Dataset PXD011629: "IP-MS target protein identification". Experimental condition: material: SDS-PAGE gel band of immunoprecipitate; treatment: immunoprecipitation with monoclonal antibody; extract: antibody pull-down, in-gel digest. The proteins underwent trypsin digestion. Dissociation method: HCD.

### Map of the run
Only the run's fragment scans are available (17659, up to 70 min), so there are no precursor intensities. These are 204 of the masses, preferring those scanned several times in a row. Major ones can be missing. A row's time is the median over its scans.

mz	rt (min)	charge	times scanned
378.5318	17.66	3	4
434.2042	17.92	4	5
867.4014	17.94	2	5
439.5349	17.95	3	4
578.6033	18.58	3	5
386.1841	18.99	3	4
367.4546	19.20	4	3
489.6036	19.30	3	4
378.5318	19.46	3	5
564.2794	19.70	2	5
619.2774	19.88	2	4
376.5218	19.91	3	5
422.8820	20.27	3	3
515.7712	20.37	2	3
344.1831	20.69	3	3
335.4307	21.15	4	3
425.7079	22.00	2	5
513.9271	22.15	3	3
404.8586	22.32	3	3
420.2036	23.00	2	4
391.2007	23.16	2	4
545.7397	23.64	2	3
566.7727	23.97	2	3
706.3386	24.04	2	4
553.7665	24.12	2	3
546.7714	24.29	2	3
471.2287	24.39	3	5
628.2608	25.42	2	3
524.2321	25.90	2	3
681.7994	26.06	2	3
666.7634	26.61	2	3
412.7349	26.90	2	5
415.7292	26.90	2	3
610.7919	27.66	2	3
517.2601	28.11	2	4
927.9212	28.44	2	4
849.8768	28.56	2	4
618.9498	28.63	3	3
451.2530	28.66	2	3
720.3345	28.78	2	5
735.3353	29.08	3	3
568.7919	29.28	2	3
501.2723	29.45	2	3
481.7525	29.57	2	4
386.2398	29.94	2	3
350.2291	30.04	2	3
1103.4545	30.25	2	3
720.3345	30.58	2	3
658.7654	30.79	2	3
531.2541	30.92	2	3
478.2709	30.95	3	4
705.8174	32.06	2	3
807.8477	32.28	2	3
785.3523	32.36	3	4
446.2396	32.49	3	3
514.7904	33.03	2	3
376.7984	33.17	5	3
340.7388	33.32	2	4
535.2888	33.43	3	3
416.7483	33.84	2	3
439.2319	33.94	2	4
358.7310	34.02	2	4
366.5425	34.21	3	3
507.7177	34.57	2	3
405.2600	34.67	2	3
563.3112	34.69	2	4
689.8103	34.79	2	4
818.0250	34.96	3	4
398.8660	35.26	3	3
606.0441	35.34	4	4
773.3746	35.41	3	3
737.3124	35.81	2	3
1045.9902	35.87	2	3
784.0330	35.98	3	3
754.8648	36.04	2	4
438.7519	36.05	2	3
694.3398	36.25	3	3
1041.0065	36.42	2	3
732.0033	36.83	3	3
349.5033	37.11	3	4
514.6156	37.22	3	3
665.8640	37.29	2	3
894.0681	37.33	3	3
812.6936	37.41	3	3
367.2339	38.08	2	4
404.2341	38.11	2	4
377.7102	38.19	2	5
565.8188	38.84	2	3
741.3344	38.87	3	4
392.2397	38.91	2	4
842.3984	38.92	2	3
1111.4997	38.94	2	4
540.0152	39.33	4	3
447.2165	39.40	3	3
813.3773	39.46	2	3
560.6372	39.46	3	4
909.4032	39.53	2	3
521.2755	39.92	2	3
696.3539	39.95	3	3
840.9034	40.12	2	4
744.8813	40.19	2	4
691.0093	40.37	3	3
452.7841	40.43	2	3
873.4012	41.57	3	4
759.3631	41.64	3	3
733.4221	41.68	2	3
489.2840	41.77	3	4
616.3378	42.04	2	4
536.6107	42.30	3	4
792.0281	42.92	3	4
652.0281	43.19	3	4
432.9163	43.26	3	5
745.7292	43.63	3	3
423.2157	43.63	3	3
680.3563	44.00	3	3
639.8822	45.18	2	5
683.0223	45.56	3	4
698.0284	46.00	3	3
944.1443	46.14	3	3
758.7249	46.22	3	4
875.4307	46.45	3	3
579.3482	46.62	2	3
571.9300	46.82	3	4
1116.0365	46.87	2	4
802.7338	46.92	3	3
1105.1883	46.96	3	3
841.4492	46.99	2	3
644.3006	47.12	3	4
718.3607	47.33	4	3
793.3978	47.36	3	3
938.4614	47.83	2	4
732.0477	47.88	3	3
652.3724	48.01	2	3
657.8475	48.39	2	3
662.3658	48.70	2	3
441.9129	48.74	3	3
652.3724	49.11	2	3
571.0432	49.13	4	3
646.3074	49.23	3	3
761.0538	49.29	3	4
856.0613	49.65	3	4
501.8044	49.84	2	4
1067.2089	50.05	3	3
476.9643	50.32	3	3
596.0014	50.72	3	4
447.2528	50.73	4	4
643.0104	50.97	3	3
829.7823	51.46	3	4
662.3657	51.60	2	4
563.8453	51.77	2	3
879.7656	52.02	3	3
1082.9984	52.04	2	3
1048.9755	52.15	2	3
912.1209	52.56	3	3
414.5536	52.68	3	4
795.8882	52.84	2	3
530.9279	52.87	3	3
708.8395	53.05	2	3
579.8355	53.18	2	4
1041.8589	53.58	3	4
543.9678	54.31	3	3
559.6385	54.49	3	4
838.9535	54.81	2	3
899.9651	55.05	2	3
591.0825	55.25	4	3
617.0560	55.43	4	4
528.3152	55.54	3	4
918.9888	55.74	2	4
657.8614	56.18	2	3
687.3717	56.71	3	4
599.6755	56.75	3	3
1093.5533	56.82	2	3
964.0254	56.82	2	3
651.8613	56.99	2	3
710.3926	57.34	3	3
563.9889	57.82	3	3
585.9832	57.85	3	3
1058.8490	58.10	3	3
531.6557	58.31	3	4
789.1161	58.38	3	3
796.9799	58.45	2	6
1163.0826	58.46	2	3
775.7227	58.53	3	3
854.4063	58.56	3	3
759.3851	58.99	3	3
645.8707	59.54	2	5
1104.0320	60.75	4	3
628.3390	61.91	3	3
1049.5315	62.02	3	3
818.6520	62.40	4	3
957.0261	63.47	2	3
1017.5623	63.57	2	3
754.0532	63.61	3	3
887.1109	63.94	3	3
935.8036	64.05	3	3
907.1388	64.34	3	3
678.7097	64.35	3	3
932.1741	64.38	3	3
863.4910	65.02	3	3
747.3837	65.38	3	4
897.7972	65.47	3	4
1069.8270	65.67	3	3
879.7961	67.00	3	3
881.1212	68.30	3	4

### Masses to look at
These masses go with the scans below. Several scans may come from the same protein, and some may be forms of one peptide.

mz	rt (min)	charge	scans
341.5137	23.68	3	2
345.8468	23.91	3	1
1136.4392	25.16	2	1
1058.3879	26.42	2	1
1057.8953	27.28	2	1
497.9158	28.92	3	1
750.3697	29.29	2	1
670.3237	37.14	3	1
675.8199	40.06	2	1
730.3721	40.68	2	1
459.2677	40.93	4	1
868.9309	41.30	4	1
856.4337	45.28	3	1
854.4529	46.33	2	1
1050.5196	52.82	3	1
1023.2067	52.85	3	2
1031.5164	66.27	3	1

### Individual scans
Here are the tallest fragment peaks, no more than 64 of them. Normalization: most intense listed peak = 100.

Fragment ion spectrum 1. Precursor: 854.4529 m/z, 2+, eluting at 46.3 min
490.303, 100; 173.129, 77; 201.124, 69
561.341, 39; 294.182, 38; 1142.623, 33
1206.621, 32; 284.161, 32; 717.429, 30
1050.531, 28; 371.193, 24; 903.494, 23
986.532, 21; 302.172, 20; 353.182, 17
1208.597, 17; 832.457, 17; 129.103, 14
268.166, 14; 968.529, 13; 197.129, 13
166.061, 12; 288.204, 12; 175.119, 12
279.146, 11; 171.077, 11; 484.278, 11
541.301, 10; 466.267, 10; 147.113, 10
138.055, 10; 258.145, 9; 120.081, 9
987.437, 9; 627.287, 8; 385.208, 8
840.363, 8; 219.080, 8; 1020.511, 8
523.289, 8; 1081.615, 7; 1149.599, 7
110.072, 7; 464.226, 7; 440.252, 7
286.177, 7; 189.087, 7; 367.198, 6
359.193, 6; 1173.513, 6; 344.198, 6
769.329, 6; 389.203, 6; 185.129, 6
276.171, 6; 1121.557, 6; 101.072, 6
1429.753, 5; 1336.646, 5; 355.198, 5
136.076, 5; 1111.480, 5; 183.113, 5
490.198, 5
Annotation:
* 490.303 = y4
* 173.129 = a2
* 201.124 = b2
* 561.341 = y5
* 294.182 = y2
* 1142.623 = y12-CH4SO
* 1206.621 = y12
* 284.161 = b3-H2O
* 717.429 = y7
* 1050.531 = y10
* 371.193 = b4-H2O
* 903.494 = y9
* 986.532 = y10-CH4SO
* 302.172 = b3
* 832.457 = y8
* 129.103 = y1-H2O
* 268.166 = internal VAP
* 197.129 = internal PV
* 171.077 = internal TS-H2O
* 484.278 = b5-H2O
* 541.301 = b6-H2O
* 147.113 = y1
* 258.145 = internal SLG
* 120.081 = immonium F
* 219.080 = internal M[+15.9949]A
* 1149.599 = y11
* 189.087 = internal TS
* 359.193 = internal TSLG
* 344.198 = internal PVF
* 389.203 = b4
* 276.171 = y2-H2O
* 183.113 = b2-H2O
Candidate: TVTSLGVM[+15.9949]ADGVAPVFK [almost certain, 99%]

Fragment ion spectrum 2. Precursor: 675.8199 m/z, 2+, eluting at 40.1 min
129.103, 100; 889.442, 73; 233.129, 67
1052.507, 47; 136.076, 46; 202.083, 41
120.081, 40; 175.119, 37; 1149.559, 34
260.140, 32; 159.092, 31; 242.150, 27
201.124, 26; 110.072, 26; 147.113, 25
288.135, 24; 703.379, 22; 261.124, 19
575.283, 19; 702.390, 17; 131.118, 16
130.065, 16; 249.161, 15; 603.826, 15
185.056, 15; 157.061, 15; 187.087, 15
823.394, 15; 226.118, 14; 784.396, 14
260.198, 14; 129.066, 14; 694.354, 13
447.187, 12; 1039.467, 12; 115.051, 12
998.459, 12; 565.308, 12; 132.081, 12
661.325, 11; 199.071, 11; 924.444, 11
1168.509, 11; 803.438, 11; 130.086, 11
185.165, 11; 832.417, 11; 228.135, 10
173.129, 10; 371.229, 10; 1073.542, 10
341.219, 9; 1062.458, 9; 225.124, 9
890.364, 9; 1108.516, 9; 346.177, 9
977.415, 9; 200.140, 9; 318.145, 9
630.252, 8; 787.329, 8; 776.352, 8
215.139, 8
Annotation:
* 129.103 = y1-H2O
* 889.442 = y7
* 1052.507 = y8
* 136.076 = immonium Y
* 202.083 = b2
* 1149.559 = y9
* 159.092 = immonium W
* 147.113 = y1
* 703.379 = y5
* 575.283 = y9++
* 185.056 = b2-NH3
* 260.198 = y2
* 447.187 = internal PYGE
* 130.086 = y1-NH3
* 832.417 = y6
* 371.229 = y3-H2O
* 318.145 = internal PYG
* 630.252 = b6-H2O
Candidate: SNPYGEWQEIK [almost certain, 99%]

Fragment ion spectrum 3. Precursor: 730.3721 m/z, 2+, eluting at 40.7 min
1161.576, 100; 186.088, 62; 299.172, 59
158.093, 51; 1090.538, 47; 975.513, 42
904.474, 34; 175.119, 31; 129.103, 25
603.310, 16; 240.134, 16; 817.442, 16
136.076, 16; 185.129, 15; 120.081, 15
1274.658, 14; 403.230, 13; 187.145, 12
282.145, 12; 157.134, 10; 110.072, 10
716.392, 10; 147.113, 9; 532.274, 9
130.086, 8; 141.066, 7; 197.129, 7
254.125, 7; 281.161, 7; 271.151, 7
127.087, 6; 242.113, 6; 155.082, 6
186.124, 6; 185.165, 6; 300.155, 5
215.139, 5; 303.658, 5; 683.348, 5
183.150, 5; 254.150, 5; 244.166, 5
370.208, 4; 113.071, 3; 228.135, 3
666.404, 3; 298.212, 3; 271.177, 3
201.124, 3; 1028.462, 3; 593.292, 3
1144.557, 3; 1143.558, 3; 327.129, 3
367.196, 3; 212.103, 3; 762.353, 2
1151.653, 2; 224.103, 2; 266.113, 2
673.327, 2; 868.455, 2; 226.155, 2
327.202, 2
Annotation:
* 1161.576 = y11
* 186.088 = b2
* 299.172 = b3
* 158.093 = a2
* 1090.538 = y10
* 975.513 = y9
* 904.474 = y8
* 175.119 = y1
* 603.310 = y5
* 817.442 = y7
* 185.129 = internal AI
* 1274.658 = y12
* 403.230 = y3
* 187.145 = internal TL-CO
* 282.145 = b3-NH3
* 157.134 = internal AI-CO
* 716.392 = y6
* 532.274 = y4
* 197.129 = internal TL-H2O
* 281.161 = b3-H2O
* 300.155 = internal IAN[+0.9840]
* 215.139 = internal TL
* 370.208 = b4
* 271.177 = a3
* 1144.557 = y11-NH3
* 1143.558 = y11-H2O
Candidate: NAIAN[+0.9840]ASTLAEVER [almost certain, 99%]

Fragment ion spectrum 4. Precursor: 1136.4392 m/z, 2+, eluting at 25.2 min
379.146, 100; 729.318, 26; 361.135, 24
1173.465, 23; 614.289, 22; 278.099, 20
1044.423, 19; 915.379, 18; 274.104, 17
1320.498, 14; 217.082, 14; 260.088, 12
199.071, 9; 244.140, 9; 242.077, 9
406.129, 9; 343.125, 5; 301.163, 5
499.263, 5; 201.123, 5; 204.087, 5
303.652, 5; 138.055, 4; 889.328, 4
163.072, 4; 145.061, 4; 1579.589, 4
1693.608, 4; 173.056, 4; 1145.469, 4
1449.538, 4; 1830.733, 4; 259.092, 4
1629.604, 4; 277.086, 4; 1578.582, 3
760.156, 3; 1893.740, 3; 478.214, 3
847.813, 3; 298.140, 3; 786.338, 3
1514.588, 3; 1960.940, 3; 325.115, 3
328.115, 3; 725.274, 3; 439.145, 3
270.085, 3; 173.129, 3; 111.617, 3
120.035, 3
Annotation:
* 379.146 = y4
* 729.318 = b7
* 361.135 = y4-H2O
* 1173.465 = b11
* 614.289 = b6
* 278.099 = y3
* 1044.423 = b10
* 915.379 = b9
* 274.104 = internal TN[+0.9840]G
* 1320.498 = b12
* 217.082 = internal TD
* 260.088 = y3-H2O
* 199.071 = internal TD-H2O
* 244.140 = b2
* 406.129 = internal EEM[+15.9949]
* 301.163 = b3
* 499.263 = b5
* 201.123 = internal TV
* 889.328 = b16-NH3++
* 163.072 = y2
* 145.061 = y2-H2O
* 1579.589 = b14 13C
* 1693.608 = b15
* 173.056 = internal DG
* 1145.469 = a11
* 1449.538 = b13
* 259.092 = internal EE
* 277.086 = internal EM[+15.9949]
* 1578.582 = b14
* 1893.740 = b17
* 478.214 = y5
* 786.338 = b8
* 1514.588 = b14-CH4SO
* 725.274 = b13++
* 173.129 = internal TV-CO
Candidate: RSGPTDDGEEEM[+15.9949]EEDTVTN[+0.9840]GS [almost certain, 98%]

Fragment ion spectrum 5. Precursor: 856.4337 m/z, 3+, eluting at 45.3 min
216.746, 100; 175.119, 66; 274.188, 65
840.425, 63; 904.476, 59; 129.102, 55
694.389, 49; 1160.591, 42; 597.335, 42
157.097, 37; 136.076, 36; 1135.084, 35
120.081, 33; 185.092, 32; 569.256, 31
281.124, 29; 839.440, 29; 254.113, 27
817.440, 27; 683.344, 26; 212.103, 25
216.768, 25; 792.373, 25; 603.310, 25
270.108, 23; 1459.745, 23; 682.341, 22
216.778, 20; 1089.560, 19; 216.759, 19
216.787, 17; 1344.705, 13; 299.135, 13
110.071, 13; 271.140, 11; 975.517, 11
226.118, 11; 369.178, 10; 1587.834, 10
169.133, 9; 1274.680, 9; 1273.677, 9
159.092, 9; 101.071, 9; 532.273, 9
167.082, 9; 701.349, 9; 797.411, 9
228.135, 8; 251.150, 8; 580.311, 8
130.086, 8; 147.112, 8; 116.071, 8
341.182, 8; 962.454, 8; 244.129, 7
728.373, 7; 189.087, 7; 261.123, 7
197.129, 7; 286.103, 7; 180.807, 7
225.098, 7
Against scan 3, this peptide measures about 1107.55 Da heavier. The peaks in common include scan 3's y1, y4, y5, y7, y8 and y9.
Annotation:
* 175.119 = y1
* 904.476 = y8
* 1160.591 = y11
* 1135.084 = y22++
* 569.256 = internal PGDVEA
* 281.124 = b4-H2O
* 817.440 = y7
* 212.103 = b3
* 603.310 = y5
* 270.108 = internal PGD
* 1459.745 = y14
* 1089.560 = y10
* 1344.705 = y13
* 299.135 = b4
* 271.140 = a4
* 975.517 = y9
* 369.178 = internal PGDV
* 1587.834 = y15
* 1274.680 = y12 13C
* 1273.677 = y12
* 532.273 = y4
* 962.454 = b11-H2O
Candidate: GGPSPGDVEAIKN[+0.9840]AIANASTLAEVER [almost certain, 98%]

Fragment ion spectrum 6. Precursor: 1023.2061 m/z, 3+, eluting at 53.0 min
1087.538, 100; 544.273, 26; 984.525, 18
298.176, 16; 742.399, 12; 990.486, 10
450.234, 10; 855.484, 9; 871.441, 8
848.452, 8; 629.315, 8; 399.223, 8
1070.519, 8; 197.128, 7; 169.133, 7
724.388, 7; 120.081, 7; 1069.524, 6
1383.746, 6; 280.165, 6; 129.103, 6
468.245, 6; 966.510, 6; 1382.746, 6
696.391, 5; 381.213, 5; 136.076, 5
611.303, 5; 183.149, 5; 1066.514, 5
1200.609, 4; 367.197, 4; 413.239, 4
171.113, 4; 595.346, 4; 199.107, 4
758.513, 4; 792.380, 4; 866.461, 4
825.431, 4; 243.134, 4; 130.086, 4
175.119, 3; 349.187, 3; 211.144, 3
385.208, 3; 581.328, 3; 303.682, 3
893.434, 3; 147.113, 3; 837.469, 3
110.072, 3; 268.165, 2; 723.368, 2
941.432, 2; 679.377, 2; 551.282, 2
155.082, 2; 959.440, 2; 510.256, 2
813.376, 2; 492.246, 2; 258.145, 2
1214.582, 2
Annotation:
* 1087.538 = y10
* 544.273 = y10++
* 984.525 = b9
* 298.176 = internal PSI
* 742.399 = b7
* 990.486 = y9
* 855.484 = b8
* 629.315 = b6
* 399.223 = internal PSIT
* 1070.519 = y10-NH3
* 197.128 = internal PV
* 169.133 = internal PV-CO
* 724.388 = b7-H2O
* 1069.524 = y10-H2O
* 1383.746 = b13 13C
* 280.165 = internal PSI-H2O
* 129.103 = y1-H2O
* 966.510 = b9-H2O
* 1382.746 = b13
* 611.303 = b6-H2O
* 183.149 = internal IP-CO
* 413.239 = b4
* 171.113 = b2
* 595.346 = internal PSITPV
* 199.107 = internal TP
* 792.380 = y7
* 243.134 = internal LE
* 130.086 = y1-NH3
* 211.144 = internal IP
* 385.208 = internal PVTS
* 893.434 = y8
* 147.113 = y1
* 837.469 = b8-H2O
* 258.145 = y2-NH3
Candidate: LGLESEILEPSITPVTSTIPPTSTSNQQK [highly likely, 90%]

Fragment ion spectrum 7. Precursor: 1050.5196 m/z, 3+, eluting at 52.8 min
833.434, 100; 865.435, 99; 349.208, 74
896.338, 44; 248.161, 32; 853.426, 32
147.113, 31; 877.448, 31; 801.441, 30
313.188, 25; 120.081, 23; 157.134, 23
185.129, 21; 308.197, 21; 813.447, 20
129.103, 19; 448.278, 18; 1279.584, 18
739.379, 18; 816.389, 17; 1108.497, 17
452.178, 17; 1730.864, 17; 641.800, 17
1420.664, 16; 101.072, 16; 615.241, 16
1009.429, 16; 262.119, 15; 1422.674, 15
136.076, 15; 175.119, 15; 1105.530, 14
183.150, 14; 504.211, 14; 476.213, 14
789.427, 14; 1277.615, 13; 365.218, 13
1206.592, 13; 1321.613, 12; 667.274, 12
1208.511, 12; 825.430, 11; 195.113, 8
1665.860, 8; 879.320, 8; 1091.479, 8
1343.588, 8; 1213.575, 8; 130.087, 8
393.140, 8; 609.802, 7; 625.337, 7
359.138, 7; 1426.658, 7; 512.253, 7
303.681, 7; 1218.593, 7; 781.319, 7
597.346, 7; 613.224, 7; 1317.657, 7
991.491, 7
Annotation:
* 833.434 = y16-CH4SO++
* 865.435 = y16++
* 349.208 = y3
* 248.161 = y2
* 147.113 = y1
* 877.448 = y8
* 313.188 = b3
* 157.134 = a2
* 185.129 = b2
* 308.197 = internal PPI
* 813.447 = y8-CH4SO
* 129.103 = y1-H2O
* 448.278 = y4
* 816.389 = b8
* 1420.664 = b13
* 101.072 = immonium Q
* 1422.674 = y13
* 136.076 = immonium Y
* 1105.530 = y10
* 504.211 = internal PDAGY
* 1277.615 = y23++
* 365.218 = internal PPIG
* 1321.613 = b12
* 667.274 = internal PDAGYY
* 1208.511 = b11
* 195.113 = internal PP
* 1665.860 = y16-CH4SO
* 130.087 = y1-NH3
* 393.140 = internal YND
* 609.802 = y11++
* 625.337 = internal PPIGM[+15.9949]L
* 359.138 = internal NPM[+15.9949]
* 512.253 = internal PPIGM[+15.9949]
* 991.491 = y9
Candidate: AIQPDAGYYNDLVPPIGM[+15.9949]LNNPM[+15.9949]NAVTTK [highly likely, 90%]

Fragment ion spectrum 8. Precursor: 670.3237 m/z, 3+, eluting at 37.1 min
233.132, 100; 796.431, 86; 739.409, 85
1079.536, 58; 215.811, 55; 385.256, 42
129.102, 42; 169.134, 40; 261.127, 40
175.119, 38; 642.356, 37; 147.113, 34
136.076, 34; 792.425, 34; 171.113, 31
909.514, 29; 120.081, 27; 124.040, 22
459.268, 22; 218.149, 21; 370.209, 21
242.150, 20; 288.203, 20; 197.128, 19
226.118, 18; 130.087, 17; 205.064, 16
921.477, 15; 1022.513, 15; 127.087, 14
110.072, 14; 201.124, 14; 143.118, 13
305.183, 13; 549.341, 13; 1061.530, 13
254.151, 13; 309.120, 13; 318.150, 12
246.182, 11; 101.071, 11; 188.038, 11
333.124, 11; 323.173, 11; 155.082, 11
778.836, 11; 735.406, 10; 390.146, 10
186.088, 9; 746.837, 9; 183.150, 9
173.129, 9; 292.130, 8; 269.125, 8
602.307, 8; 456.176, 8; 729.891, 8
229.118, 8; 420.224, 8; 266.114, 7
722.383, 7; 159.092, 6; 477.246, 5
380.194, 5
Annotation:
* 796.431 = y7
* 739.409 = y6
* 175.119 = y1
* 642.356 = y5
* 909.514 = y8
* 370.209 = y6++
* 288.203 = y2
* 205.064 = b2
* 318.150 = internal M[+15.9949]LG
* 101.071 = immonium Q
* 333.124 = b3
* 323.173 = internal PPQ
* 390.146 = b4
* 269.125 = b3-CH4SO
* 602.307 = y17+++
* 420.224 = internal PPPQ
* 722.383 = y6-NH3
* 477.246 = internal PPPQG
* 380.194 = internal QGPP
Candidate: GM[+15.9949]QGPPPQGSM[+15.9949]LGPPQELR [almost certain, 99%]

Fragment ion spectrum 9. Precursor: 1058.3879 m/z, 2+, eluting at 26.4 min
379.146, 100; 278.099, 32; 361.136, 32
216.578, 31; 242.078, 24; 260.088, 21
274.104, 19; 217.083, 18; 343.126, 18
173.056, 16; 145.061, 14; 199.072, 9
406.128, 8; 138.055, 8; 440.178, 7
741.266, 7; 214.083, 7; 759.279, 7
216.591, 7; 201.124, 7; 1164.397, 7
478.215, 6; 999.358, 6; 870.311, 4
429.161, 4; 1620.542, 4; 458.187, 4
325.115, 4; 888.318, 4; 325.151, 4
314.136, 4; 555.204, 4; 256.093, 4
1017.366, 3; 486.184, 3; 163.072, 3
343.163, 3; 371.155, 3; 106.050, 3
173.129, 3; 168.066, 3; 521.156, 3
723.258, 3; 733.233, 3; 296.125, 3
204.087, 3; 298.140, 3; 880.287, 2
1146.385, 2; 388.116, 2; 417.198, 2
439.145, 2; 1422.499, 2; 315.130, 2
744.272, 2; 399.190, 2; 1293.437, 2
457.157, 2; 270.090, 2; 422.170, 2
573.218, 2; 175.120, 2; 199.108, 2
Compared with scan 4, the neutral mass is about 156.10 Da lighter. Shared peaks include that scan's y2, y3, y4 and y5. Shifted by that mass: scan 4's b3 to 145.061 (b2 here), b5 to 343.163 (b4 here), b6 to 458.187 (b5 here), b7 to 573.218 (b6 here), b9 to 759.279 (b8 here).
Annotation:
* 379.146 = y4
* 278.099 = y3
* 361.136 = y4-H2O
* 260.088 = y3-H2O
* 274.104 = internal TN[+0.9840]G
* 217.083 = internal TD
* 173.056 = internal DG
* 145.061 = b2
* 199.072 = internal TD-H2O
* 406.128 = internal EEM[+15.9949]
* 440.178 = b5-H2O
* 741.266 = b8-H2O
* 759.279 = b8
* 201.124 = internal TV
* 1164.397 = b11
* 478.215 = y5
* 999.358 = b10-H2O
* 870.311 = b9-H2O
* 429.161 = internal PTDD
* 1620.542 = b15-H2O
* 458.187 = b5
* 888.318 = b9
* 325.151 = b4-H2O
* 314.136 = internal PTD
* 555.204 = b6-H2O
* 256.093 = internal TN[+0.9840]G-H2O
* 1017.366 = b10
* 486.184 = internal PTDDG
* 163.072 = y2
* 343.163 = b4
* 371.155 = internal GPTD
* 106.050 = y1
* 173.129 = internal TV-CO
* 521.156 = internal M[+15.9949]EED
* 296.125 = internal PTD-H2O
* 1146.385 = b11-H2O
* 388.116 = internal EEM[+15.9949]-H2O
* 417.198 = internal DTVT
* 1422.499 = b13
* 1293.437 = b12
* 573.218 = b6
* 199.108 = internal PT
Candidate: SGPTDDGEEEM[+15.9949]EEDTVTN[+0.9840]GS [almost certain, 98%]

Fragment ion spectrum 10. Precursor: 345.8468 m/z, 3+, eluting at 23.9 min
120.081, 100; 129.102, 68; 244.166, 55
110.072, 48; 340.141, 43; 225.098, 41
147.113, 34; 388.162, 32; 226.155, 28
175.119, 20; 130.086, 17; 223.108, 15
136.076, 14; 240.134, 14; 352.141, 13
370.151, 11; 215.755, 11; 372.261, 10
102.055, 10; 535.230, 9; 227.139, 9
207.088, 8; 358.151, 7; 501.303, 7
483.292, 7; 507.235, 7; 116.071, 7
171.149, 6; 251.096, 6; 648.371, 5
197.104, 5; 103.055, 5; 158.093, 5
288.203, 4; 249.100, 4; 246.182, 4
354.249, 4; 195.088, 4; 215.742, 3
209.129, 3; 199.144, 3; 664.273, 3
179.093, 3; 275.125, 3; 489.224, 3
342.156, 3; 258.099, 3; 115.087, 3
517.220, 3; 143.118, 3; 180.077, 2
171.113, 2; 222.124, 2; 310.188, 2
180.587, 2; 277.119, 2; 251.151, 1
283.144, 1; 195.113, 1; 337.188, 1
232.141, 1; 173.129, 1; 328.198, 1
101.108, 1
Annotation:
* 120.081 = immonium F
* 129.102 = y1-H2O
* 244.166 = y2
* 110.072 = immonium H
* 225.098 = b2
* 147.113 = y1
* 388.162 = b3
* 226.155 = y2-H2O
* 130.086 = y1-NH3
* 136.076 = immonium Y
* 370.151 = b3-H2O
* 372.261 = y3
* 102.055 = immonium E
* 535.230 = b4
* 227.139 = y2-NH3
* 207.088 = b2-H2O
* 501.303 = y4
* 483.292 = y4-H2O
* 507.235 = a4
* 648.371 = y5
* 197.104 = a2
* 354.249 = y3-H2O
* 664.273 = b5
* 517.220 = b4-H2O
* 277.119 = internal FE
* 101.108 = immonium K
Candidate: HSYFEKPK [almost certain, 99%]

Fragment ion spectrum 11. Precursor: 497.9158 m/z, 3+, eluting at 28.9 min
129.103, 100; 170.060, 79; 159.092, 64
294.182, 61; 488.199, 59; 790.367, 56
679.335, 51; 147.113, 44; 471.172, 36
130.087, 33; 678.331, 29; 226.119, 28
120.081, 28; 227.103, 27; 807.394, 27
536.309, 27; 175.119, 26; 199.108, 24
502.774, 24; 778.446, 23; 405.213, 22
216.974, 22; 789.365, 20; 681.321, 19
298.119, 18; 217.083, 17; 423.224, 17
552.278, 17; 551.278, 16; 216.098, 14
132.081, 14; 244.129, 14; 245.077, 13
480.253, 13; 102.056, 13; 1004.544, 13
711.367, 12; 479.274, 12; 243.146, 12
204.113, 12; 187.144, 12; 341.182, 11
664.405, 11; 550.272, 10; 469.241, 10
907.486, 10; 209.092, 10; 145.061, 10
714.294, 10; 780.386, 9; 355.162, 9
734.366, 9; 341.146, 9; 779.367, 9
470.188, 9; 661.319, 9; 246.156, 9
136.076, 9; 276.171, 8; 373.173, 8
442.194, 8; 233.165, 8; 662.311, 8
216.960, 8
Annotation:
* 129.103 = y1-H2O
* 294.182 = y2
* 488.199 = b4
* 147.113 = y1
* 471.172 = b4-NH3
* 130.087 = y1-NH3
* 226.119 = b2-H2O
* 120.081 = immonium F
* 227.103 = b2-NH3
* 536.309 = y4
* 502.774 = y8++
* 778.446 = y6
* 405.213 = y3-H2O
* 423.224 = y3
* 551.278 = y9-H2O++
* 244.129 = b2
* 102.056 = immonium E
* 1004.544 = y8
* 711.367 = internal PENKIE
* 664.405 = y5
* 469.241 = internal PENK
* 907.486 = y7
* 714.294 = b6
* 355.162 = b3-H2O
* 341.146 = internal PEN
* 470.188 = b4-H2O
* 276.171 = y2-H2O
* 373.173 = b3
Candidate: KDEDPENKIEFK [almost certain, 99%]

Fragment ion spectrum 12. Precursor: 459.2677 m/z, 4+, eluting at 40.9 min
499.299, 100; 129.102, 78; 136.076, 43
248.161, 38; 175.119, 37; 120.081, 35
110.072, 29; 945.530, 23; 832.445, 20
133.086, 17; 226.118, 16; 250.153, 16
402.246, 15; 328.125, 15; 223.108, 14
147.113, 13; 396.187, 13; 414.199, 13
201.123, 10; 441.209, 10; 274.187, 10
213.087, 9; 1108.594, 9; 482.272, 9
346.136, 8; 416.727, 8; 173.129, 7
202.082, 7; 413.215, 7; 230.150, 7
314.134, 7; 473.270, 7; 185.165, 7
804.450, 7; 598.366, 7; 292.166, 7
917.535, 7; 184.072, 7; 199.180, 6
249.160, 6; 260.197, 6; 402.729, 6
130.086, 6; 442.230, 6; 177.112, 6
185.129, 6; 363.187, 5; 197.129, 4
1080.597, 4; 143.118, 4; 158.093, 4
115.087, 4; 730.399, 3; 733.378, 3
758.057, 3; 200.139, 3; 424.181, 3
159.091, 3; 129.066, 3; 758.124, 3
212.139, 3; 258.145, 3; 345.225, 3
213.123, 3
Annotation:
* 499.299 = y4
* 136.076 = immonium Y
* 175.119 = y1
* 110.072 = immonium H
* 945.530 = b7
* 832.445 = b6
* 226.118 = internal PQ
* 250.153 = y4++
* 402.246 = y3
* 274.187 = y2
* 1108.594 = b8
* 482.272 = y4-NH3
* 416.727 = b6++
* 473.270 = b7++
* 804.450 = a6
* 598.366 = y5
* 292.166 = internal YK
* 917.535 = a7
* 197.129 = internal VP
* 1080.597 = a8
* 158.093 = y1-NH3
* 733.378 = b5
Candidate: HYRLYVIYKVPQVR [almost certain, 99%]

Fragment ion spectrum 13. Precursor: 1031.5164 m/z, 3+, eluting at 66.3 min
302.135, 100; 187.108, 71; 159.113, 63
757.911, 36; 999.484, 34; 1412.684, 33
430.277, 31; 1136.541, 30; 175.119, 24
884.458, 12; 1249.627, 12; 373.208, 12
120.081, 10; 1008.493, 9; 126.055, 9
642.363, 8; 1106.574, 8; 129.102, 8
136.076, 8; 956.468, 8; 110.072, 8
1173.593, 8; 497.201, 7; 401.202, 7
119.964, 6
Annotation:
* 302.135 = b3
* 187.108 = b2
* 159.113 = a2
* 999.484 = y9
* 1412.684 = y12
* 430.277 = y4
* 1136.541 = y10
* 175.119 = y1
* 884.458 = y8
* 1249.627 = y11
* 373.208 = a4
* 120.081 = immonium F
* 642.363 = y6
* 136.076 = immonium Y
* 110.072 = immonium H
* 401.202 = b4
Candidate: SVDVTNTTFLLM[+15.9949]AASIYLHDQNPDAALR [highly likely, 90%]

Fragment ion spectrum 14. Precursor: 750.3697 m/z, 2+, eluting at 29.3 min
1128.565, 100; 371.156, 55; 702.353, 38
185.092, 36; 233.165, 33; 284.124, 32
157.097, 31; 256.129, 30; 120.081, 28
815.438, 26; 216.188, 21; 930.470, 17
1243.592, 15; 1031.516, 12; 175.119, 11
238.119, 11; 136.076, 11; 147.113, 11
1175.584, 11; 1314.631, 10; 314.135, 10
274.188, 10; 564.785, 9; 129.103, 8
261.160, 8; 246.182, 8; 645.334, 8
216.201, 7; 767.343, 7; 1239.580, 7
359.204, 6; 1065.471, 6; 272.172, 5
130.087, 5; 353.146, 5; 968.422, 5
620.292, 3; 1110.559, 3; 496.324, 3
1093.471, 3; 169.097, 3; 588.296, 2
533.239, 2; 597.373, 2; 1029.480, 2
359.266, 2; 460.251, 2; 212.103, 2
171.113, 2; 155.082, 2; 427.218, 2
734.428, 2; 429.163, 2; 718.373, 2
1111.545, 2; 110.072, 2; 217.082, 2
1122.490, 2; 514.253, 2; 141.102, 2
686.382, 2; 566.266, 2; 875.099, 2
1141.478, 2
Annotation:
* 233.165 = a2
* 120.081 = immonium F
* 147.113 = y1
* 1175.584 = y11-CH4SO
* 129.103 = y1-H2O
* 261.160 = b2
* 246.182 = y2
* 1239.580 = y11
* 359.204 = y6-NH3++
* 130.087 = y1-NH3
* 620.292 = y11++
* 496.324 = y4
* 588.296 = y11-CH4SO++
* 597.373 = y5
* 359.266 = y3
* 734.428 = y6
* 718.373 = prec-CH4SO++
* 110.072 = immonium H
* 1141.478 = b10
Candidate: FLGGDM[+15.9949]EHTHLVK [almost certain, 99%]

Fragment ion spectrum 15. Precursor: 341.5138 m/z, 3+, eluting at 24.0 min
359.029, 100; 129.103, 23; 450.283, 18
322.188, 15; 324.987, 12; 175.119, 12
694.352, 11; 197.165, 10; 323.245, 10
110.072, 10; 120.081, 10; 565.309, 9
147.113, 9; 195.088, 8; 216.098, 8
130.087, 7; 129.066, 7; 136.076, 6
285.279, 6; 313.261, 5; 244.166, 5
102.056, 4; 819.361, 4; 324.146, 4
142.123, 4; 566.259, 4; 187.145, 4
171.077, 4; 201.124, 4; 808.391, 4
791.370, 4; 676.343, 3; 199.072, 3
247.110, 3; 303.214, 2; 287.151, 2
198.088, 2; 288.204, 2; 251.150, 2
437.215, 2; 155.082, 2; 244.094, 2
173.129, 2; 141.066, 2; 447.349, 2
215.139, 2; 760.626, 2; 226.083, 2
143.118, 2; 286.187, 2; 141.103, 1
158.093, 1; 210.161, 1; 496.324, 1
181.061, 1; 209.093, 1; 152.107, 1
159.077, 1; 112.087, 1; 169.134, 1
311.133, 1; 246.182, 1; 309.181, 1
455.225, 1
Annotation:
* 129.103 = y1-H2O
* 450.283 = y3
* 694.352 = y5
* 120.081 = immonium F
* 565.309 = y4
* 147.113 = y1
* 130.087 = y1-NH3
* 102.056 = immonium E
* 187.145 = a2
* 808.391 = y6
* 791.370 = y6-NH3
* 676.343 = y5-H2O
* 303.214 = y2
* 215.139 = b2
* 286.187 = y2-NH3
* 112.087 = immonium R-NH3
* 455.225 = y7++
Candidate: LTNEDFRK [almost certain, 99%]

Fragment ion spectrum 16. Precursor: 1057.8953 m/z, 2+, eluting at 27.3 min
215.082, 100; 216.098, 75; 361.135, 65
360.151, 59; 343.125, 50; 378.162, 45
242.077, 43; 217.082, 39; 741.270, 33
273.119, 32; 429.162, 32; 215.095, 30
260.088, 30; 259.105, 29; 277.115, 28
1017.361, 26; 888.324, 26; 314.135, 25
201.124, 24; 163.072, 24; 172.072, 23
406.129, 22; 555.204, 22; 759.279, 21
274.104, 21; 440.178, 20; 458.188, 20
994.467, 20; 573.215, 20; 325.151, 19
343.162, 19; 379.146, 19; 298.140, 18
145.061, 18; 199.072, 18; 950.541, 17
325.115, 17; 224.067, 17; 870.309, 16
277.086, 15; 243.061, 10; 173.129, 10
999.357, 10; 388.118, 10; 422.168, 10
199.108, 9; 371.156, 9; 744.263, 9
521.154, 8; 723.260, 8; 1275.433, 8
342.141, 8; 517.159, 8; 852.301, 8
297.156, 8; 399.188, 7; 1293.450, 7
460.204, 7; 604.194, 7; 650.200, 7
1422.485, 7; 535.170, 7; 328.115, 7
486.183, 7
Against scan 9, the neutral mass is about 0.99 Da lighter. Shared peaks include scan 9's b5, b6, b8, b9, b10, b12, b13 and y2. Moved by the same mass: that scan's y3 to 277.115, y4 to 378.162.
Annotation:
* 216.098 = internal TN
* 361.135 = y4-NH3
* 360.151 = y4-H2O
* 378.162 = y4
* 217.082 = internal TD
* 741.270 = b8-H2O
* 273.119 = internal TNG
* 429.162 = internal PTDD
* 260.088 = y3-NH3
* 259.105 = y3-H2O
* 277.115 = y3
* 1017.361 = b10
* 888.324 = b9
* 314.135 = internal PTD
* 201.124 = internal TV
* 163.072 = y2
* 172.072 = internal NG
* 406.129 = internal EEM[+15.9949]
* 555.204 = b6-H2O
* 759.279 = b8
* 440.178 = b5-H2O
* 458.188 = b5
* 573.215 = b6
* 325.151 = b4-H2O
* 343.162 = b4
* 145.061 = b2
* 199.072 = internal TD-H2O
* 870.309 = b9-H2O
* 277.086 = internal EM[+15.9949]
* 173.129 = internal TV-CO
* 999.357 = b10-H2O
* 388.118 = internal EEM[+15.9949]-H2O
* 199.108 = internal PT
* 371.156 = internal GPTD
* 521.154 = internal M[+15.9949]EED
* 1275.433 = b12-H2O
* 1293.450 = b12
* 460.204 = y5-NH3
* 1422.485 = b13
* 535.170 = internal EEEM[+15.9949]
* 486.183 = internal PTDDG
Candidate: SGPTDDGEEEM[+15.9949]EEDTVTNGS [almost certain, 99%]

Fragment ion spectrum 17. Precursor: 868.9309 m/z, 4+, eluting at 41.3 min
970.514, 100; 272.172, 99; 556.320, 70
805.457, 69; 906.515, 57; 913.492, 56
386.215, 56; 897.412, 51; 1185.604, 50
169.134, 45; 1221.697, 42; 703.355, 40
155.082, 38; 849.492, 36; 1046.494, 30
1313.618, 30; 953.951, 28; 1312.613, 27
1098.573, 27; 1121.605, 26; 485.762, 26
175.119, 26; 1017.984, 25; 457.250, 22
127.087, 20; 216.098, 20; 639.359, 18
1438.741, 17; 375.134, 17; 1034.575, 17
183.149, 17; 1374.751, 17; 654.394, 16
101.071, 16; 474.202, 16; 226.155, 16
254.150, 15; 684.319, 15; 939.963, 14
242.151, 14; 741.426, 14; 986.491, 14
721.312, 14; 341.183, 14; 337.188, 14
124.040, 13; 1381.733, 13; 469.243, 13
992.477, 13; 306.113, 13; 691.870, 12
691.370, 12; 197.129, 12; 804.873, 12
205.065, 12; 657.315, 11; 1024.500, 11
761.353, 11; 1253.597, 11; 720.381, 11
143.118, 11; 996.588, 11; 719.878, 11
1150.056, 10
Annotation:
* 970.514 = y9
* 272.172 = y2
* 556.320 = y5
* 906.515 = y9-CH4SO
* 913.492 = y8
* 386.215 = y3
* 897.412 = b19++
* 1185.604 = y11
* 169.134 = internal PV-CO
* 703.355 = y6
* 155.082 = internal GP
* 849.492 = y8-CH4SO
* 1046.494 = b22++
* 953.951 = b20++
* 1098.573 = y10
* 1121.605 = y11-CH4SO
* 485.762 = y9++
* 175.119 = y1
* 1017.984 = b21++
* 457.250 = y8++
* 127.087 = internal GP-CO
* 216.098 = internal SQ
* 639.359 = y6-CH4SO
* 1438.741 = y14
* 1034.575 = y10-CH4SO
* 1374.751 = y14-CH4SO
* 101.071 = immonium Q
* 254.150 = internal GPV
* 684.319 = b14++
* 242.151 = internal IQ
* 721.312 = b7
* 341.183 = internal GPVS
* 1381.733 = y13
* 469.243 = internal PVSQG
* 691.870 = y13++ 13C
* 691.370 = y13++
* 197.129 = internal PV
* 804.873 = b17++
* 205.065 = b2
* 657.315 = b7-CH4SO
* 761.353 = b16++
* 1253.597 = b12
* 720.381 = y14++ 13C
* 719.878 = y14++
Candidate: GM[+15.9949]QGPPHPHGIQGGPGSQGIQGPVSQGPLM[+15.9949]GLNPR [almost certain, 99%]

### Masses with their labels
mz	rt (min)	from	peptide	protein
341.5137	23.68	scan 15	LTNEDFRK	IK
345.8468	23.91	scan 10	HSYFEKPK	IK
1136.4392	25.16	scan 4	RSGPTDDGEEEM[+15.9949]EEDTVTN[+0.9840]GS	SNRPA1
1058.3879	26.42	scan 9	SGPTDDGEEEM[+15.9949]EEDTVTN[+0.9840]GS	SNRPA1
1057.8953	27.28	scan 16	SGPTDDGEEEM[+15.9949]EEDTVTNGS	SNRPA1
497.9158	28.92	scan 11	KDEDPENKIEFK	IK
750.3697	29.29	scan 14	FLGGDM[+15.9949]EHTHLVK	IK
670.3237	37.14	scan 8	GM[+15.9949]QGPPPQGSM[+15.9949]LGPPQELR	WDR33
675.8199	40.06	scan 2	SNPYGEWQEIK	WBP4
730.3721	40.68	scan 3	NAIAN[+0.9840]ASTLAEVER	SNRPA1
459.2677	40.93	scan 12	HYRLYVIYKVPQVR	SNRPA1
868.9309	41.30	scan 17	GM[+15.9949]QGPPHPHGIQGGPGSQGIQGPVSQGPLM[+15.9949]GLNPR	WDR33
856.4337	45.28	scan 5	GGPSPGDVEAIKN[+0.9840]AIANASTLAEVER	SNRPA1
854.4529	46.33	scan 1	TVTSLGVM[+15.9949]ADGVAPVFK	WBP4
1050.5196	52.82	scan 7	AIQPDAGYYNDLVPPIGM[+15.9949]LNNPM[+15.9949]NAVTTK	WDR33
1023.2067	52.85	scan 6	LGLESEILEPSITPVTSTIPPTSTSNQQK	WBP4
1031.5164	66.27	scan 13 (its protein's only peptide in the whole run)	SVDVTNTTFLLM[+15.9949]AASIYLHDQNPDAALR	COPE (rests on one peptide)

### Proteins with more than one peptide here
- Scans 1, 2 and 6: 3 peptides of WW domain-binding protein 4 (WBP4, O75554, Homo sapiens). These scans cover residues 83-111, 291-301 and 341-357 of its 376 residues.
- Scans 3, 4, 5, 9, 12 and 16: 5 peptides of U2 small nuclear ribonucleoprotein A' (SNRPA1, P09661, Homo sapiens). These scans cover residues 130-143, 194-219 and 235-255 of its 255 residues.
- Scans 7, 8 and 17: 3 peptides of pre-mRNA 3' end processing protein WDR33 (WDR33, Q9C0J8, Homo sapiens). These scans cover residues 81-109, 748-782 and 835-853 of its 1336 residues.
- Scans 10, 11, 14 and 15: 4 peptides of Protein Red (IK, Q13123, Homo sapiens). These scans cover residues 31-38, 152-164, 198-209 and 381-388 of its 557 residues.